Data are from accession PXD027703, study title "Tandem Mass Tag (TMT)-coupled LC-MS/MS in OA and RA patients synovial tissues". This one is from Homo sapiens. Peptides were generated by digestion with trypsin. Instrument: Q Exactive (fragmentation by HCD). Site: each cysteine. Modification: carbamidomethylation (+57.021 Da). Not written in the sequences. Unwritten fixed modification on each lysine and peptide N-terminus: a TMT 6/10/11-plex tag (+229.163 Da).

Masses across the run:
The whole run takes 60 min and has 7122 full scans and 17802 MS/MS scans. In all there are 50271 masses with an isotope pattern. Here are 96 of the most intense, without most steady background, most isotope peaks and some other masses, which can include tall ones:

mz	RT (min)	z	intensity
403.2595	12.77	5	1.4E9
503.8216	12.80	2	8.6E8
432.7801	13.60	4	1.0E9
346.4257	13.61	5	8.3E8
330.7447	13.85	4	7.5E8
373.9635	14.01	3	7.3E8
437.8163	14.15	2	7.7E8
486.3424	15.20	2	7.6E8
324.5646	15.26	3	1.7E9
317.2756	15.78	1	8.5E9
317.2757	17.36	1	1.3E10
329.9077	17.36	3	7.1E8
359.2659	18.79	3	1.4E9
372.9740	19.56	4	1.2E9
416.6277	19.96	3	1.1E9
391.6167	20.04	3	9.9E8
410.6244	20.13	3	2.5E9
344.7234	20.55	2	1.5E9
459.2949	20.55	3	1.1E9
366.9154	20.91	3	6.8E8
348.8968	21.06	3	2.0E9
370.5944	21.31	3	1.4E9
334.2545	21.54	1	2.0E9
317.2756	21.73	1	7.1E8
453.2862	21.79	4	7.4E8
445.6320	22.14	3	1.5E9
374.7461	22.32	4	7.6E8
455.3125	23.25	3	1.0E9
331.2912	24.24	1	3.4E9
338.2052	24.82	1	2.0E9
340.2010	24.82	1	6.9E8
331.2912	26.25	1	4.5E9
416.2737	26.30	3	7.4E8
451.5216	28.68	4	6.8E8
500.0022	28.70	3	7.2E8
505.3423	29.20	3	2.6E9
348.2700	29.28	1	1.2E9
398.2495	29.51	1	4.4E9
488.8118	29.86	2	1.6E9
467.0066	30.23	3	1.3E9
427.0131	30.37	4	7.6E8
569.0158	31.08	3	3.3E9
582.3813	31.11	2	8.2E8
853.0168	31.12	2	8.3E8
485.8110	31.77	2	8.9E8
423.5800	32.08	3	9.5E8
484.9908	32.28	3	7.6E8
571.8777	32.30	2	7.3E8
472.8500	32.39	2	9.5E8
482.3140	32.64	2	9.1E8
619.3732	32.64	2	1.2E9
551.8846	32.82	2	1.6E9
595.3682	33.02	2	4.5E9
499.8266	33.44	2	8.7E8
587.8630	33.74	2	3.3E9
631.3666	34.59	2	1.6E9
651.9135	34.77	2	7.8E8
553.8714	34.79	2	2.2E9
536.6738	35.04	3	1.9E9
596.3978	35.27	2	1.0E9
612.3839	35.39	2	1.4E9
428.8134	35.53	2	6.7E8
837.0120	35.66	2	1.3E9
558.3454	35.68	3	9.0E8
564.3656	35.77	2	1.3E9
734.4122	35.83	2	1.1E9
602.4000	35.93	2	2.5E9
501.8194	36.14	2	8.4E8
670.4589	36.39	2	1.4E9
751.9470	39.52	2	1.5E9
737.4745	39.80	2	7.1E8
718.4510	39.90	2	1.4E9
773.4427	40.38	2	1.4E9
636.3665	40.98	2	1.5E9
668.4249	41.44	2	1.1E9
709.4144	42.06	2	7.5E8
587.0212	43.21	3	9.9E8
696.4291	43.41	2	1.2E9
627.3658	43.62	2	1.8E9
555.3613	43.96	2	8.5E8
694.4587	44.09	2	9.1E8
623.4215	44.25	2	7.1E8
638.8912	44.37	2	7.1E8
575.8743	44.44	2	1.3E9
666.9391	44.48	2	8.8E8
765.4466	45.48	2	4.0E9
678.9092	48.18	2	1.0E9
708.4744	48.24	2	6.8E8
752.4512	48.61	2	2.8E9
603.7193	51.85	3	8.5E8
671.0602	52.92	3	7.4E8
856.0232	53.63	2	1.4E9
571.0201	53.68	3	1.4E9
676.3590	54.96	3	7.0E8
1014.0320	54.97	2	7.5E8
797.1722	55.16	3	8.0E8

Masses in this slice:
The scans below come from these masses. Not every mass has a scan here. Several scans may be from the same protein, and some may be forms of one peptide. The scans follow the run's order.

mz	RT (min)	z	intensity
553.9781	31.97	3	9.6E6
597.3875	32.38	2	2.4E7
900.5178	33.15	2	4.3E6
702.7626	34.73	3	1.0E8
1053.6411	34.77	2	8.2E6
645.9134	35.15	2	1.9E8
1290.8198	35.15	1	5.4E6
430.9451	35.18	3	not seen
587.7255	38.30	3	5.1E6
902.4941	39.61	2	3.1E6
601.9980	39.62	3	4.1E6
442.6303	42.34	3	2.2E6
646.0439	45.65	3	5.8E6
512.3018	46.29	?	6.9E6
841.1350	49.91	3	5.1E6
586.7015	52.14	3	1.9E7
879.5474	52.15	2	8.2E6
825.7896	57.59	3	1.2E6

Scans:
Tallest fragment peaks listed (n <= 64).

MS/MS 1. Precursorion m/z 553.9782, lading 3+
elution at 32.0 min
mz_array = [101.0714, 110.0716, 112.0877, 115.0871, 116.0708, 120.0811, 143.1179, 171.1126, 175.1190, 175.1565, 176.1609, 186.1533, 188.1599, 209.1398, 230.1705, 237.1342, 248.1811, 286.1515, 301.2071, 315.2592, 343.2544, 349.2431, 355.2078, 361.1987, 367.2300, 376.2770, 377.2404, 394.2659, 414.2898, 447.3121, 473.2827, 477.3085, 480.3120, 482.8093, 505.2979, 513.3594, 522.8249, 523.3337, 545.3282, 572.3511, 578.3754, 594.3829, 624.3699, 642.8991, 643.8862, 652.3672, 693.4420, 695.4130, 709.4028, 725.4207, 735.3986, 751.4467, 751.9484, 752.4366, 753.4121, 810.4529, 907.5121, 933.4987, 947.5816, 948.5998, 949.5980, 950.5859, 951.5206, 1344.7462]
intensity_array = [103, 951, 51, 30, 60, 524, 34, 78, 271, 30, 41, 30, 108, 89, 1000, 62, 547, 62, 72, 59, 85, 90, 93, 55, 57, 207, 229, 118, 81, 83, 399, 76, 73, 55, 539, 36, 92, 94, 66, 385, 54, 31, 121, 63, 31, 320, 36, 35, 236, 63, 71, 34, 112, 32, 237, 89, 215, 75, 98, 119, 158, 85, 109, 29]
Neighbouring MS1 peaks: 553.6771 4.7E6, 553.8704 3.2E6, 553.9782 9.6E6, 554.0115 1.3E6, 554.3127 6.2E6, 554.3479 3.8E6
First choice: FQFTPTHVGLQR
Match confidence: 0.99
Other candidates: none
Labelled peaks: 175.1190 y1, 473.2827 y4, 572.3511 y5, 709.4028 y6, 355.2078 y6++, 810.4529 y7, 907.5121 y8, 377.2404 b1, 505.2979 b2, 652.3672 b3, 753.4121 b4, 951.5206 b6, 286.1515 y2-NH3, 735.3986 b4-H2O, 933.4987 b6-H2O, 349.2431 a1, 477.3085 a2, 624.3699 a3, 725.4207 a4, 143.1179 internal GL-CO, 171.1126 internal GL, 209.1398 internal HV-CO, 237.1342 internal HV, 101.0714 immonium Q, 110.0716 immonium H, 112.0877 immonium R-NH3, 120.0811 immonium F, 230.1705 whole tag

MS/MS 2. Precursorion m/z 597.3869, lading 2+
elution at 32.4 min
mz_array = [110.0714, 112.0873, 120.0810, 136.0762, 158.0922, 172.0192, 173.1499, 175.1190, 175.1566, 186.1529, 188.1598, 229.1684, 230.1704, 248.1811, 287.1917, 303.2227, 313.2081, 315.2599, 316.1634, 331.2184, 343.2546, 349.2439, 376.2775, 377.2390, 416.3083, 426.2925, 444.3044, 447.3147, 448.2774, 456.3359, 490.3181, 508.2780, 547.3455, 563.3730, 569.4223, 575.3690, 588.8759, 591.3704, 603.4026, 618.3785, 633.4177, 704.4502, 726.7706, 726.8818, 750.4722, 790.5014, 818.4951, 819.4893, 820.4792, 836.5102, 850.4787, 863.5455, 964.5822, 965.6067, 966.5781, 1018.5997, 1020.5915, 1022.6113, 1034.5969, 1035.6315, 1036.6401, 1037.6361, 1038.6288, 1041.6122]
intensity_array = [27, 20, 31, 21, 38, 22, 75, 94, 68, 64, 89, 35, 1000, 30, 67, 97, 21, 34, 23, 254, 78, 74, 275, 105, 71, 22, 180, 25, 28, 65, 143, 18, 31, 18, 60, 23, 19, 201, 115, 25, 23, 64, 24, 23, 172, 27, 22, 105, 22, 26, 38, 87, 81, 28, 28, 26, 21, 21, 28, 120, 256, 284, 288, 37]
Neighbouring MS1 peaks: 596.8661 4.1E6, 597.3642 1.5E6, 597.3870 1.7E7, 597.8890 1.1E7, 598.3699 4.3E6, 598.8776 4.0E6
First choice: LFLFIRR
Match confidence: 0.30
Other candidates: IFIFLRR (prob. 0.30); IFIAGSK (prob. 0.15)
Labelled peaks under the best match: 175.1190 y1, 331.2184 y2, 444.3044 y3, 591.3704 y4, 704.4502 y5, 343.2546 b1, 490.3181 b2, 603.4026 b3, 750.4722 b4, 863.5455 b5, 158.0922 y1-NH3, 313.2081 y2-H2O, 426.2925 y3-H2O, 315.2599 a1, 588.8759 precursor-NH3++, 112.0873 immonium R-NH3, 120.0810 immonium F, 230.1704 whole tag

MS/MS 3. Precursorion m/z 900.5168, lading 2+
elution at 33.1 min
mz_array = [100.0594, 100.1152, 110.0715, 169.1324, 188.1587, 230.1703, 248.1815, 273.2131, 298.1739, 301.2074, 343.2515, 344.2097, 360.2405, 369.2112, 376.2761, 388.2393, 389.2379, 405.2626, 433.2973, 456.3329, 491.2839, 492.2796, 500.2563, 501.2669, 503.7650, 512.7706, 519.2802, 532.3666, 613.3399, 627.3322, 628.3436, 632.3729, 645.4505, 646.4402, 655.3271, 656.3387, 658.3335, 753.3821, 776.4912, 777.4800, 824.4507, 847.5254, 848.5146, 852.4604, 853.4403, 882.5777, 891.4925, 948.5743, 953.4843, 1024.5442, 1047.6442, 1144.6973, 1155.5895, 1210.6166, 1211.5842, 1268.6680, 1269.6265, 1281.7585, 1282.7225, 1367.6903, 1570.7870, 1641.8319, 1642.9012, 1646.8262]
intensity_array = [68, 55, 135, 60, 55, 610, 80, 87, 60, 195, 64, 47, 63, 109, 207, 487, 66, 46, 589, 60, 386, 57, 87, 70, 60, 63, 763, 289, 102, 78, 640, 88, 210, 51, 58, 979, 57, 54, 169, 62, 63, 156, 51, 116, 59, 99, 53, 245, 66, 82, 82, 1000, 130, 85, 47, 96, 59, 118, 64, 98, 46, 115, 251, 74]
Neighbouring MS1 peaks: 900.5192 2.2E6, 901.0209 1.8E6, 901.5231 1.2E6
First choice: ASMHPVTAMLVGK
Match confidence: 0.99
Other candidates: none
Labelled peaks: 376.2761 y1, 433.2973 y2, 532.3666 y3, 645.4505 y4, 776.4912 y5, 847.5254 y6, 948.5743 y7, 1047.6442 y8, 1144.6973 y9, 1281.7585 y10, 301.2074 b1, 388.2393 b2, 519.2802 b3, 656.3387 b4, 852.4604 b6, 1024.5442 b8, 512.7706 b8++, 1155.5895 b9, 1268.6680 b10, 632.3729 y10-H2O++, 501.2669 b3-H2O, 273.2131 a1, 360.2405 a2, 491.2839 a3, 628.3436 a4, 298.1739 internal PVT, 369.2112 internal PVTA, 500.2563 internal PVTAM, 613.3399 internal PVTAML, 110.0715 immonium H, 230.1703 whole tag

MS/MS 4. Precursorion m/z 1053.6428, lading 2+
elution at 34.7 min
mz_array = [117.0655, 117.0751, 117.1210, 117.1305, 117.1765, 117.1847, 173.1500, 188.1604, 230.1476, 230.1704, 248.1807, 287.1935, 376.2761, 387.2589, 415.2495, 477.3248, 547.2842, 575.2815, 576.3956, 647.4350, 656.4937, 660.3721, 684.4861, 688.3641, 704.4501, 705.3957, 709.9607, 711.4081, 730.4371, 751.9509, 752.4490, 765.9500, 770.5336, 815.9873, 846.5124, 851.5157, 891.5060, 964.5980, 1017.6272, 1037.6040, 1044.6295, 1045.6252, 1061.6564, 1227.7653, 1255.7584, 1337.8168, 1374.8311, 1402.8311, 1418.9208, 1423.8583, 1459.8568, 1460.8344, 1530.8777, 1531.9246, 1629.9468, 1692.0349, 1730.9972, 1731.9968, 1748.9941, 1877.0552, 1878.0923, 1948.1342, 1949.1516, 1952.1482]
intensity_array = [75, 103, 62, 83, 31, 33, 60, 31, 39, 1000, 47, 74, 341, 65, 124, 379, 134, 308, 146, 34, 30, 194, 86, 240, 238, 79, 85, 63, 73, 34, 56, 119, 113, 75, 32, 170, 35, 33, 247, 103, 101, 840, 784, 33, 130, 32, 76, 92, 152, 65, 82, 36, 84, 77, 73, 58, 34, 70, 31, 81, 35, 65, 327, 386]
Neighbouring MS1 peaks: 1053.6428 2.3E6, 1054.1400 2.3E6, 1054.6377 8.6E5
First choice: GQCIKPLFGAVTK
Match confidence: 0.99
Other candidates: none
Labelled peaks: 376.2761 y1, 477.3248 y2, 576.3956 y3, 647.4350 y4, 704.4501 y5, 851.5157 y6, 964.5980 y7, 1061.6564 y8, 1418.9208 y9, 709.9607 y9++, 1692.0349 y11, 846.5124 y11++, 287.1935 b1, 415.2495 b2, 575.2815 b3, 688.3641 b4, 1045.6252 b5, 1255.7584 b7, 1402.8311 b8, 1459.8568 b9, 730.4371 b9++, 1530.8777 b10, 765.9500 b10++, 1629.9468 b11, 1730.9972 b12, 387.2589 a2, 547.2842 a3, 660.3721 a4, 1017.6272 a5, 1227.7653 a7, 1374.8311 a8, 1044.6295 precursor-H2O++, 230.1704 whole tag, 1731.9968 b12 isotope

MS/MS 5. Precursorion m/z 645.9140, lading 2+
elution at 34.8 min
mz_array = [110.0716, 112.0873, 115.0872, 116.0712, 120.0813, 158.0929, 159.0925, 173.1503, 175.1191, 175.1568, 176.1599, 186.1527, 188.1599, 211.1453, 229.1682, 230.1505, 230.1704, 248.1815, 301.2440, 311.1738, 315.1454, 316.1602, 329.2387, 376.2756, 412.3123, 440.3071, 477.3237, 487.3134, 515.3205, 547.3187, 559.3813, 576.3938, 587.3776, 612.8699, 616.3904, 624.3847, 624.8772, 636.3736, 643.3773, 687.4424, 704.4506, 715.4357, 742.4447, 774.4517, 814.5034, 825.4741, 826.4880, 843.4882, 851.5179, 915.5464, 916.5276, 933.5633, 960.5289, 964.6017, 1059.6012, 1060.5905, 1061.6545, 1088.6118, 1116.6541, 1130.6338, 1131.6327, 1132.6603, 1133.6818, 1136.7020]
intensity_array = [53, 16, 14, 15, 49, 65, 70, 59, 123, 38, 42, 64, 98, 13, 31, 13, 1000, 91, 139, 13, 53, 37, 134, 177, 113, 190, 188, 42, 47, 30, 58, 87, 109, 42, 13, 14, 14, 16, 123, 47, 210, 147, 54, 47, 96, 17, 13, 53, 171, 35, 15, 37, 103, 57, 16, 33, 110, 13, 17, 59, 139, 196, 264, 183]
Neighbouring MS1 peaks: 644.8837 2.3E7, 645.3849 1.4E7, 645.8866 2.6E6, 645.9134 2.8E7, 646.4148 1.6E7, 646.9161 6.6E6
Compared with scan 4, the neutral mass is about 815.46 Da lighter. Recurring here: scan 4's y1, y2, y3, y5, y6 and y7. Shifted by that mass: scan 4's b7 to 440.3071 (b2 here), b8 to 587.3776 (b3 here), b10 to 715.4357 (b5 here), b11 to 814.5034 (b6 here), b12 to 915.5464 (b7 here).
First choice: PLFGAVTK
Match confidence: 0.99
Other candidates: none
Labelled peaks: 376.2756 y1, 477.3237 y2, 576.3938 y3, 704.4506 y5, 851.5179 y6, 964.6017 y7, 440.3071 b2, 587.3776 b3, 715.4357 b5, 814.5034 b6, 915.5464 b7, 412.3123 a2, 559.3813 a3, 687.4424 a5, 120.0813 immonium F, 230.1704 whole tag

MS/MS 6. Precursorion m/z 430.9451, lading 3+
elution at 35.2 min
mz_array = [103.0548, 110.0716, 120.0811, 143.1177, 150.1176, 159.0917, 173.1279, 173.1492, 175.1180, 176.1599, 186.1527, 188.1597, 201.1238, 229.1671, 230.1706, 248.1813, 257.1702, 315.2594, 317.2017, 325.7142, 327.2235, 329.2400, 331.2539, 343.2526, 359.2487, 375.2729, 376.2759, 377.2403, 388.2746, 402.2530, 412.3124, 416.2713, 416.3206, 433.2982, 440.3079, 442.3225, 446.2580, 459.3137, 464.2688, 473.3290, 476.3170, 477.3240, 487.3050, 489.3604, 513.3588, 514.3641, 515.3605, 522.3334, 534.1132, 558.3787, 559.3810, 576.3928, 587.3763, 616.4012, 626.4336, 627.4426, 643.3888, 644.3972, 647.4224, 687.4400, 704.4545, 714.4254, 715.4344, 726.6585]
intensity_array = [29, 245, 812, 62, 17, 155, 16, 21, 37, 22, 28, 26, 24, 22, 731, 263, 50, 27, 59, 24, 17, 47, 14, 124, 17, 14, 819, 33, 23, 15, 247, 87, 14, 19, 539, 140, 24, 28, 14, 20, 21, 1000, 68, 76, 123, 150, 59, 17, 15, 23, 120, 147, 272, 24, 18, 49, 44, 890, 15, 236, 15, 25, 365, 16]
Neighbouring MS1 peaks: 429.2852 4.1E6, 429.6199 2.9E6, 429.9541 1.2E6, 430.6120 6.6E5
The same neutral mass as scan 5, at another charge and at about the same time. Shared peaks include scan 5's b2, b3, b5, y1, y2, y3 and y5.
First choice: PLFGAVTK
Match confidence: 0.99
Other candidates: none
Labelled peaks: 376.2759 y1, 477.3240 y2, 576.3928 y3, 704.4545 y5, 327.2235 b1, 440.3079 b2, 587.3763 b3, 644.3972 b4, 715.4344 b5, 359.2487 y1-NH3, 459.3137 y2-H2O, 558.3787 y3-H2O, 412.3124 a2, 559.3810 a3, 616.4012 a4, 687.4400 a5, 173.1279 internal VT-CO, 201.1238 internal VT, 120.0811 immonium F, 230.1706 whole tag

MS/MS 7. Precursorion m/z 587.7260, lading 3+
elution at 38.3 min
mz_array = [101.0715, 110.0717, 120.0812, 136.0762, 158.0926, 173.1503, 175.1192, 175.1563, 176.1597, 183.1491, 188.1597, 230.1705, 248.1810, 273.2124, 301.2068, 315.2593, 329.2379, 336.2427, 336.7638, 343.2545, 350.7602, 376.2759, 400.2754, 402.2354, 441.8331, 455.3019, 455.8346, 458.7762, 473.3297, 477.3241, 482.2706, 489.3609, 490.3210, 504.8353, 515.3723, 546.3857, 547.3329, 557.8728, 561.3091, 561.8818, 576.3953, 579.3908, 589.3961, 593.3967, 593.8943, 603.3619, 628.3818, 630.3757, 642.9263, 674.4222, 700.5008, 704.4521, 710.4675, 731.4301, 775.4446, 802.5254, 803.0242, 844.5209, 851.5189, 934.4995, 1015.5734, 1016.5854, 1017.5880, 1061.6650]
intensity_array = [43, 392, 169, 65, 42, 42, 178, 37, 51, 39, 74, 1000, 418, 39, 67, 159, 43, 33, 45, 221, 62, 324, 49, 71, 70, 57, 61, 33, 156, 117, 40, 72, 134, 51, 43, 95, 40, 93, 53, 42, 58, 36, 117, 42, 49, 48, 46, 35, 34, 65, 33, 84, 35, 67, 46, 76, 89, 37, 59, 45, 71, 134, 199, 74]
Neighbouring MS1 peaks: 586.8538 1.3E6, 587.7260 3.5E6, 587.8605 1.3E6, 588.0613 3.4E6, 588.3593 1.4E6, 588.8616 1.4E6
Compared with scan 4, this peptide measures about 345.11 Da lighter. Recurring here: scan 4's y1, y2, y3, y5, y6 and y8. Shifted by that mass, divided by the ion's charge: that scan's b4 to 343.2545 (b1 here), b9++ to 557.8728 (b6++ here), b10++ to 593.3967 (b7++ here).
First choice: IKPLFGAVTK
Match confidence: 0.99
Other candidates: none
Labelled peaks: 376.2759 y1, 477.3241 y2, 576.3953 y3, 704.4521 y5, 851.5189 y6, 1061.6650 y8, 343.2545 b1, 350.7602 b2++, 557.8728 b6++, 593.3967 b7++, 642.9263 b8++, 315.2593 a1, 120.0812 immonium F, 230.1705 whole tag, 593.8943 b7++ isotope

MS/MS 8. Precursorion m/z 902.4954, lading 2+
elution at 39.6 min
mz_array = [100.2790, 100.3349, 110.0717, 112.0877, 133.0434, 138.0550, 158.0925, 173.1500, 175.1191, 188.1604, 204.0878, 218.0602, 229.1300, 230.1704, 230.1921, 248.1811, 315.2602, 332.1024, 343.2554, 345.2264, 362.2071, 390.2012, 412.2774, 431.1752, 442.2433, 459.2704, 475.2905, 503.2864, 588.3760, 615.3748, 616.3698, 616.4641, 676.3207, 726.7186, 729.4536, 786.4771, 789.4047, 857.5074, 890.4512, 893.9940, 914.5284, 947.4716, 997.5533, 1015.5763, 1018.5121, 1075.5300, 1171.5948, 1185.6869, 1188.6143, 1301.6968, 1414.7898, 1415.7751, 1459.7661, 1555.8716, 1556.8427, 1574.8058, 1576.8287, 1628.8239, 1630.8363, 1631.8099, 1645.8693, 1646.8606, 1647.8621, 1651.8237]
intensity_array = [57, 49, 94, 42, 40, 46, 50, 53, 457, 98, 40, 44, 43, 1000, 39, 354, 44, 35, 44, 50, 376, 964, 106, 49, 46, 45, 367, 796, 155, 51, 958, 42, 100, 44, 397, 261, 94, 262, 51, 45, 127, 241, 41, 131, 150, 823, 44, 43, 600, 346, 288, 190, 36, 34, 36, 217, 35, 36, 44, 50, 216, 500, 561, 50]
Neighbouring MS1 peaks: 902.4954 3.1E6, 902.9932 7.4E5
First choice: CLLLGAGTLGCNVAR
Match confidence: 0.99
Other candidates: none
Labelled peaks: 175.1191 y1, 345.2264 y3, 459.2704 y4, 676.3207 y6, 789.4047 y7, 890.4512 y8, 947.4716 y9, 1018.5121 y10, 1075.5300 y11, 1188.6143 y12, 1301.6968 y13, 1414.7898 y14, 390.2012 b1, 503.2864 b2, 616.3698 b3, 729.4536 b4, 786.4771 b5, 857.5074 b6, 914.5284 b7, 1015.5763 b8, 1185.6869 b10, 1459.7661 b12, 158.0925 y1-NH3, 229.1300 y2-NH3, 442.2433 y4-NH3, 1171.5948 y12-NH3, 362.2071 a1, 475.2905 a2, 588.3760 a3, 218.0602 internal GC, 332.1024 internal GCN, 112.0877 immonium R-NH3, 133.0434 immonium C(cam), 230.1704 whole tag

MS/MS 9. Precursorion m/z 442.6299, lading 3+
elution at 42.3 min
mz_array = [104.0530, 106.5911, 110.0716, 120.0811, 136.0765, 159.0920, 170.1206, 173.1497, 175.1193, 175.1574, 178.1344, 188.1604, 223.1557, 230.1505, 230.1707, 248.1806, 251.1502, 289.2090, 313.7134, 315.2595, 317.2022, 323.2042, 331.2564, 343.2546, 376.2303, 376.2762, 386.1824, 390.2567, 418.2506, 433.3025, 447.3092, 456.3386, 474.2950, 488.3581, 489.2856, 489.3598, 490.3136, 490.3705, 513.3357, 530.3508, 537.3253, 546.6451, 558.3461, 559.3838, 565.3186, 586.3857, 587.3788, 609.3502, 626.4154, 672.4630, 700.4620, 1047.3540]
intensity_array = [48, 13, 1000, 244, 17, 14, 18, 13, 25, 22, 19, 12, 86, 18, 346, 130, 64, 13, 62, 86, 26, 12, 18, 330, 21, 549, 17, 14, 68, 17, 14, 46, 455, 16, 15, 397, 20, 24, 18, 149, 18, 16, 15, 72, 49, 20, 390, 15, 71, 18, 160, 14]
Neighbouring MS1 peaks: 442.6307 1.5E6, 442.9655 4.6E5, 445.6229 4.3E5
First choice: LMLLHIK
Match confidence: 0.99
Other candidates: none
Labelled peaks: 376.2762 y1, 489.3598 y2, 626.4154 y3, 313.7134 y3++, 343.2546 b1, 474.2950 b2, 587.3788 b3, 700.4620 b4, 315.2595 a1, 559.3838 a3, 223.1557 internal LH-CO, 251.1502 internal LH, 104.0530 immonium M, 110.0716 immonium H, 230.1707 whole tag

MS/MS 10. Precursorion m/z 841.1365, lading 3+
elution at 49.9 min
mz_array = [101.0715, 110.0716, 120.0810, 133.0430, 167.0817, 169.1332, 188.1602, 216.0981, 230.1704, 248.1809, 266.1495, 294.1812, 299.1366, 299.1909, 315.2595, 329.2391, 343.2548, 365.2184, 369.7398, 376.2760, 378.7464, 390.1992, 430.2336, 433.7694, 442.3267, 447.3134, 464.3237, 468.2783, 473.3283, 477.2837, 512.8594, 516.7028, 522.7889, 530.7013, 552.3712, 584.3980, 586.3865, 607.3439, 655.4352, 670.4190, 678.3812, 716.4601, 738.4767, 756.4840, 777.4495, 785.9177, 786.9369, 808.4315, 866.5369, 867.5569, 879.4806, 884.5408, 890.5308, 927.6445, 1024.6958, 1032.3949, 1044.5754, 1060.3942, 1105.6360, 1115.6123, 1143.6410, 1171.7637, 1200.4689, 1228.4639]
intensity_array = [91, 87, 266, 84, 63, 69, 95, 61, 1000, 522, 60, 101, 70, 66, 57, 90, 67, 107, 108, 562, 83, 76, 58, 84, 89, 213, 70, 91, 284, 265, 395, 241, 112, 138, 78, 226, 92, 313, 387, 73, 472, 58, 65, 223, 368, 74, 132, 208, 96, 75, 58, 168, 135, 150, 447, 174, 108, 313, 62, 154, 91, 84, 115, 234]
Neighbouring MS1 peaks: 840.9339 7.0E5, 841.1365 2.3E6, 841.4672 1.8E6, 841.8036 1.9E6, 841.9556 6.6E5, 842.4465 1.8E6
First choice: VIAAATQCALSTSQLVACAK
Match confidence: 0.99
Other candidates: none
Labelled peaks: 376.2760 y1, 447.3134 y2, 607.3439 y3, 678.3812 y4, 777.4495 y5, 890.5308 y6, 329.2391 b1, 442.3267 b2, 584.3980 b4, 655.4352 b5, 756.4840 b6, 884.5408 b7, 1044.5754 b8, 1115.6123 b9, 738.4767 b6-H2O, 866.5369 b7-H2O, 430.2336 internal TSQL, 101.0715 immonium Q, 133.0430 immonium C(cam), 230.1704 whole tag

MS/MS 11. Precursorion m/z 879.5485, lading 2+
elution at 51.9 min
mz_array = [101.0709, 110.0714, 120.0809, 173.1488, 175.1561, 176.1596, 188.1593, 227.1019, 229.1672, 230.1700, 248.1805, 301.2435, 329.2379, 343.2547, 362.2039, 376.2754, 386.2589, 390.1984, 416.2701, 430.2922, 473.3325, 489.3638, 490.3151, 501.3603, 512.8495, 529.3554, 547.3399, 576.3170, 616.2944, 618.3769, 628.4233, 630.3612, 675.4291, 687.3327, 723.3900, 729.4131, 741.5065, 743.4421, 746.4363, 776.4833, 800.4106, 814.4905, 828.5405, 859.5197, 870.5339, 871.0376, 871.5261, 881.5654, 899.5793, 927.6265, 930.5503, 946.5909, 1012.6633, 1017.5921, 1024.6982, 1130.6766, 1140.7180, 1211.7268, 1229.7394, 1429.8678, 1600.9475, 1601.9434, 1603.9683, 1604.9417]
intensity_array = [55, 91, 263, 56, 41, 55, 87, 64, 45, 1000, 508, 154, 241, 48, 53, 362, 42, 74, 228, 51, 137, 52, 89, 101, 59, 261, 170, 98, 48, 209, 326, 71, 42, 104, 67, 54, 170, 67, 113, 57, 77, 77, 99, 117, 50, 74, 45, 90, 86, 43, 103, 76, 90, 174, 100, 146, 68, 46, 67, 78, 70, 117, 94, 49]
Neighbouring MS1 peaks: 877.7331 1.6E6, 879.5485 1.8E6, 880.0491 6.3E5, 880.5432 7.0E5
First choice: VSLVLSALQAGNK
Match confidence: 0.99
Other candidates: none
Labelled peaks: 376.2754 y1, 490.3151 y2, 547.3399 y3, 618.3769 y4, 746.4363 y5, 859.5197 y6, 930.5503 y7, 1017.5921 y8, 1130.6766 y9, 1229.7394 y10, 1429.8678 y12, 329.2379 b1, 416.2701 b2, 529.3554 b3, 628.4233 b4, 741.5065 b5, 828.5405 b6, 899.5793 b7, 1012.6633 b8, 1140.7180 b9, 729.4131 y5-NH3, 1211.7268 y10-H2O, 881.5654 b7-H2O, 301.2435 a1, 501.3603 a3, 870.5339 precursor-H2O++, 871.0376 precursor-NH3++, 101.0709 immonium Q, 230.1700 whole tag

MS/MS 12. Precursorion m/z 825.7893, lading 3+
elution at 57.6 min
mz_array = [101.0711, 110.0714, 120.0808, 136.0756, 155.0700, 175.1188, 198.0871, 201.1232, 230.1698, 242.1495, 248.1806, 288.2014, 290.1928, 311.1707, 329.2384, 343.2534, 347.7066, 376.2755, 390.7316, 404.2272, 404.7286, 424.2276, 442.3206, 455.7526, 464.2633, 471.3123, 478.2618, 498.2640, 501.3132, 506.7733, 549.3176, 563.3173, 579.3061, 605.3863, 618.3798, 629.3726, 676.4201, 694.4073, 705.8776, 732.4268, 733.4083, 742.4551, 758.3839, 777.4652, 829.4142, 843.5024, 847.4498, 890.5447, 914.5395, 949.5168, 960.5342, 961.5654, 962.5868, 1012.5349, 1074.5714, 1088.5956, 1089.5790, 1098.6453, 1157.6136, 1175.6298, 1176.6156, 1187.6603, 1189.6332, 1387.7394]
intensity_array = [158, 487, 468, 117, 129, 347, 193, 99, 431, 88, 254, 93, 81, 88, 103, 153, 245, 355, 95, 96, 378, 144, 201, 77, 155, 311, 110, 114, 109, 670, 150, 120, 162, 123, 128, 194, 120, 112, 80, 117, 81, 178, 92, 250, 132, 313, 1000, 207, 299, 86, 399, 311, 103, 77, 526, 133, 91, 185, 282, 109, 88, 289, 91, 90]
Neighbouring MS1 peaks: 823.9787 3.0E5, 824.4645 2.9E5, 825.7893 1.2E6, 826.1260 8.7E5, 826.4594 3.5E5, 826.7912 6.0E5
First choice: IQFNDLQSLLCATLQNVLR
Match confidence: 0.99
Other candidates: none
Labelled peaks: 175.1188 y1, 288.2014 y2, 501.3132 y4, 629.3726 y5, 742.4551 y6, 843.5024 y7, 914.5395 y8, 1074.5714 y9, 1187.6603 y10, 343.2534 b1, 471.3123 b2, 618.3798 b3, 732.4268 b4, 847.4498 b5, 960.5342 b6, 1088.5956 b7, 1175.6298 b8, 1157.6136 b8-H2O, 201.1232 internal SL, 242.1495 internal LQ, 101.0711 immonium Q, 120.0808 immonium F, 230.1698 whole tag

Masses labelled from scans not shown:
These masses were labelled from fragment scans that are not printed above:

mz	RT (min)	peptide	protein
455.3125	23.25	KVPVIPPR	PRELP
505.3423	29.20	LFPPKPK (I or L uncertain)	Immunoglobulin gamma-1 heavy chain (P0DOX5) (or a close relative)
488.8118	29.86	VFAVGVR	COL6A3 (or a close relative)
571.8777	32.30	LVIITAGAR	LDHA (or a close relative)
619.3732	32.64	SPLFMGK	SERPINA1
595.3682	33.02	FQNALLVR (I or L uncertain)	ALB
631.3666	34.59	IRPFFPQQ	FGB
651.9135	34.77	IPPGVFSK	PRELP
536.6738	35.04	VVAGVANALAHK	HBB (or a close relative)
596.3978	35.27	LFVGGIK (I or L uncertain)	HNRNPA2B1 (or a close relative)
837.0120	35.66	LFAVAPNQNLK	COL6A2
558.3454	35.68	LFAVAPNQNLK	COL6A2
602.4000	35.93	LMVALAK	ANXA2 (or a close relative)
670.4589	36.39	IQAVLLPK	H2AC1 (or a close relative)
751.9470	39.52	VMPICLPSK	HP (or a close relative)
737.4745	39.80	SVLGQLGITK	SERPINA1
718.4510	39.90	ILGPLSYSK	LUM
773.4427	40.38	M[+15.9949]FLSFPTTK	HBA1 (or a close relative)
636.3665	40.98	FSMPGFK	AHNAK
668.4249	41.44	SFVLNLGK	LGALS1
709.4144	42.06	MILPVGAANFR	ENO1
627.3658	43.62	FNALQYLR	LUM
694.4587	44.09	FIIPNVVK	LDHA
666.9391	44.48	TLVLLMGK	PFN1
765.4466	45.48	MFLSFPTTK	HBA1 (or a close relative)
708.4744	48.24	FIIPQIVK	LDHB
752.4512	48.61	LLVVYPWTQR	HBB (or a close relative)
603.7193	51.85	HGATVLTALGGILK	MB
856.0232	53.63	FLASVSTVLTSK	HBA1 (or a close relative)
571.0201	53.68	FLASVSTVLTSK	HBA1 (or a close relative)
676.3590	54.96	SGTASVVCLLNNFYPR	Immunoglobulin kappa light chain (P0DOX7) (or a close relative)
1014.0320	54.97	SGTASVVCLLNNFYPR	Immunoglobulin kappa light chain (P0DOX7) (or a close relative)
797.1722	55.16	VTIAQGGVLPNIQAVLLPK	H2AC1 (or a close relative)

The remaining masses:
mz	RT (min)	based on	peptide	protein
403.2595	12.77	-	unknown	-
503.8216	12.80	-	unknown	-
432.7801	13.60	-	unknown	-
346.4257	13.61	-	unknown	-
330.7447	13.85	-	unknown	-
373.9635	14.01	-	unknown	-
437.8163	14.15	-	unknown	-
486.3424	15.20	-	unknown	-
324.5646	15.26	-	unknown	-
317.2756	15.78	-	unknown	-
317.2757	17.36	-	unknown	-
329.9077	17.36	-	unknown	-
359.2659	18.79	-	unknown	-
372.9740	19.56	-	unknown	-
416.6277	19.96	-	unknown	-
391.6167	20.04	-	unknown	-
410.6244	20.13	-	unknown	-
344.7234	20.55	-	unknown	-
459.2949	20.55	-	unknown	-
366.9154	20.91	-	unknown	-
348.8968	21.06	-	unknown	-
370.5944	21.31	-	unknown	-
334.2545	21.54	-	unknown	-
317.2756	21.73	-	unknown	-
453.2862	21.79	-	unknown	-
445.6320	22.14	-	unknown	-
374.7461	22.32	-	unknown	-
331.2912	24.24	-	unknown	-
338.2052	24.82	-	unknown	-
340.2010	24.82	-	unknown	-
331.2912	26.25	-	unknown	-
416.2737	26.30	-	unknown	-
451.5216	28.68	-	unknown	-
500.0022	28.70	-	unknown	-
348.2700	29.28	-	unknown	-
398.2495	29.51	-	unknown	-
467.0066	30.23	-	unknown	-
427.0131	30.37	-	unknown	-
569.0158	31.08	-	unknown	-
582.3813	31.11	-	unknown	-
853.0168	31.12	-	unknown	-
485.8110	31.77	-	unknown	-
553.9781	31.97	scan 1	FQFTPTHVGLQR	EPB42
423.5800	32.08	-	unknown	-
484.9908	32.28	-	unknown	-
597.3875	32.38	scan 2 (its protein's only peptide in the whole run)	LFLFIRR (only a guess)	ABCC4 (or a close relative), if the peptide is right (rests on one peptide)
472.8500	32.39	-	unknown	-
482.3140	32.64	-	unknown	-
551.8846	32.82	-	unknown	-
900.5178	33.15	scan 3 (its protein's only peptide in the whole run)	ASMHPVTAMLVGK	LTA4H (rests on one peptide)
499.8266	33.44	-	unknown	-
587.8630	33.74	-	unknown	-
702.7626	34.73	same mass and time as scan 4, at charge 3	GQCIKPLFGAVTK	FBN1
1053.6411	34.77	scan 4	GQCIKPLFGAVTK	FBN1
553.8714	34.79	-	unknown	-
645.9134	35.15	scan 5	PLFGAVTK	FBN1
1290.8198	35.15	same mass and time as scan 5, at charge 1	PLFGAVTK	FBN1
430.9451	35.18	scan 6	PLFGAVTK	FBN1
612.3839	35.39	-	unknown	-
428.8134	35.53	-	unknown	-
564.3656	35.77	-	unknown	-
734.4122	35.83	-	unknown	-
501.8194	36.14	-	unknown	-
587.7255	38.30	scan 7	IKPLFGAVTK	FBN1
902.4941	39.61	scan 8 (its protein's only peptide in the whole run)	CLLLGAGTLGCNVAR	ATG7 (rests on one peptide)
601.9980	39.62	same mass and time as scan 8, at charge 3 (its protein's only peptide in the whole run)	CLLLGAGTLGCNVAR	ATG7 (rests on one peptide)
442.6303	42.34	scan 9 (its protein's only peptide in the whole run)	LMLLHIK	AGPAT1 (rests on one peptide)
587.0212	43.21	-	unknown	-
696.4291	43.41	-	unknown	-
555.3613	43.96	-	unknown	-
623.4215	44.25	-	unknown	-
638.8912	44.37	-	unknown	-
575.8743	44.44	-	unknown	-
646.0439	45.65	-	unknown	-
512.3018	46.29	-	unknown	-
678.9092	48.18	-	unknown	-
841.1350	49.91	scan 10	VIAAATQCALSTSQLVACAK	TLN2
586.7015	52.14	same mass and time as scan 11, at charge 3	VSLVLSALQAGNK	TLN2
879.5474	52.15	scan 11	VSLVLSALQAGNK	TLN2
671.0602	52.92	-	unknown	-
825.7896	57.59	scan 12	IQFNDLQSLLCATLQNVLR	KPNB1

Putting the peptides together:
- Scans 4, 5, 6 and 7: 3 peptides of Fibrillin-1 (FBN1, P35555). These scans cover residues 668-680 of its 2871 residues.
- Scans 10 and 11: 2 peptides of Talin-2 (TLN2, Q9Y4G6). These scans cover residues 705-724 and 1962-1974 of its 2542 residues.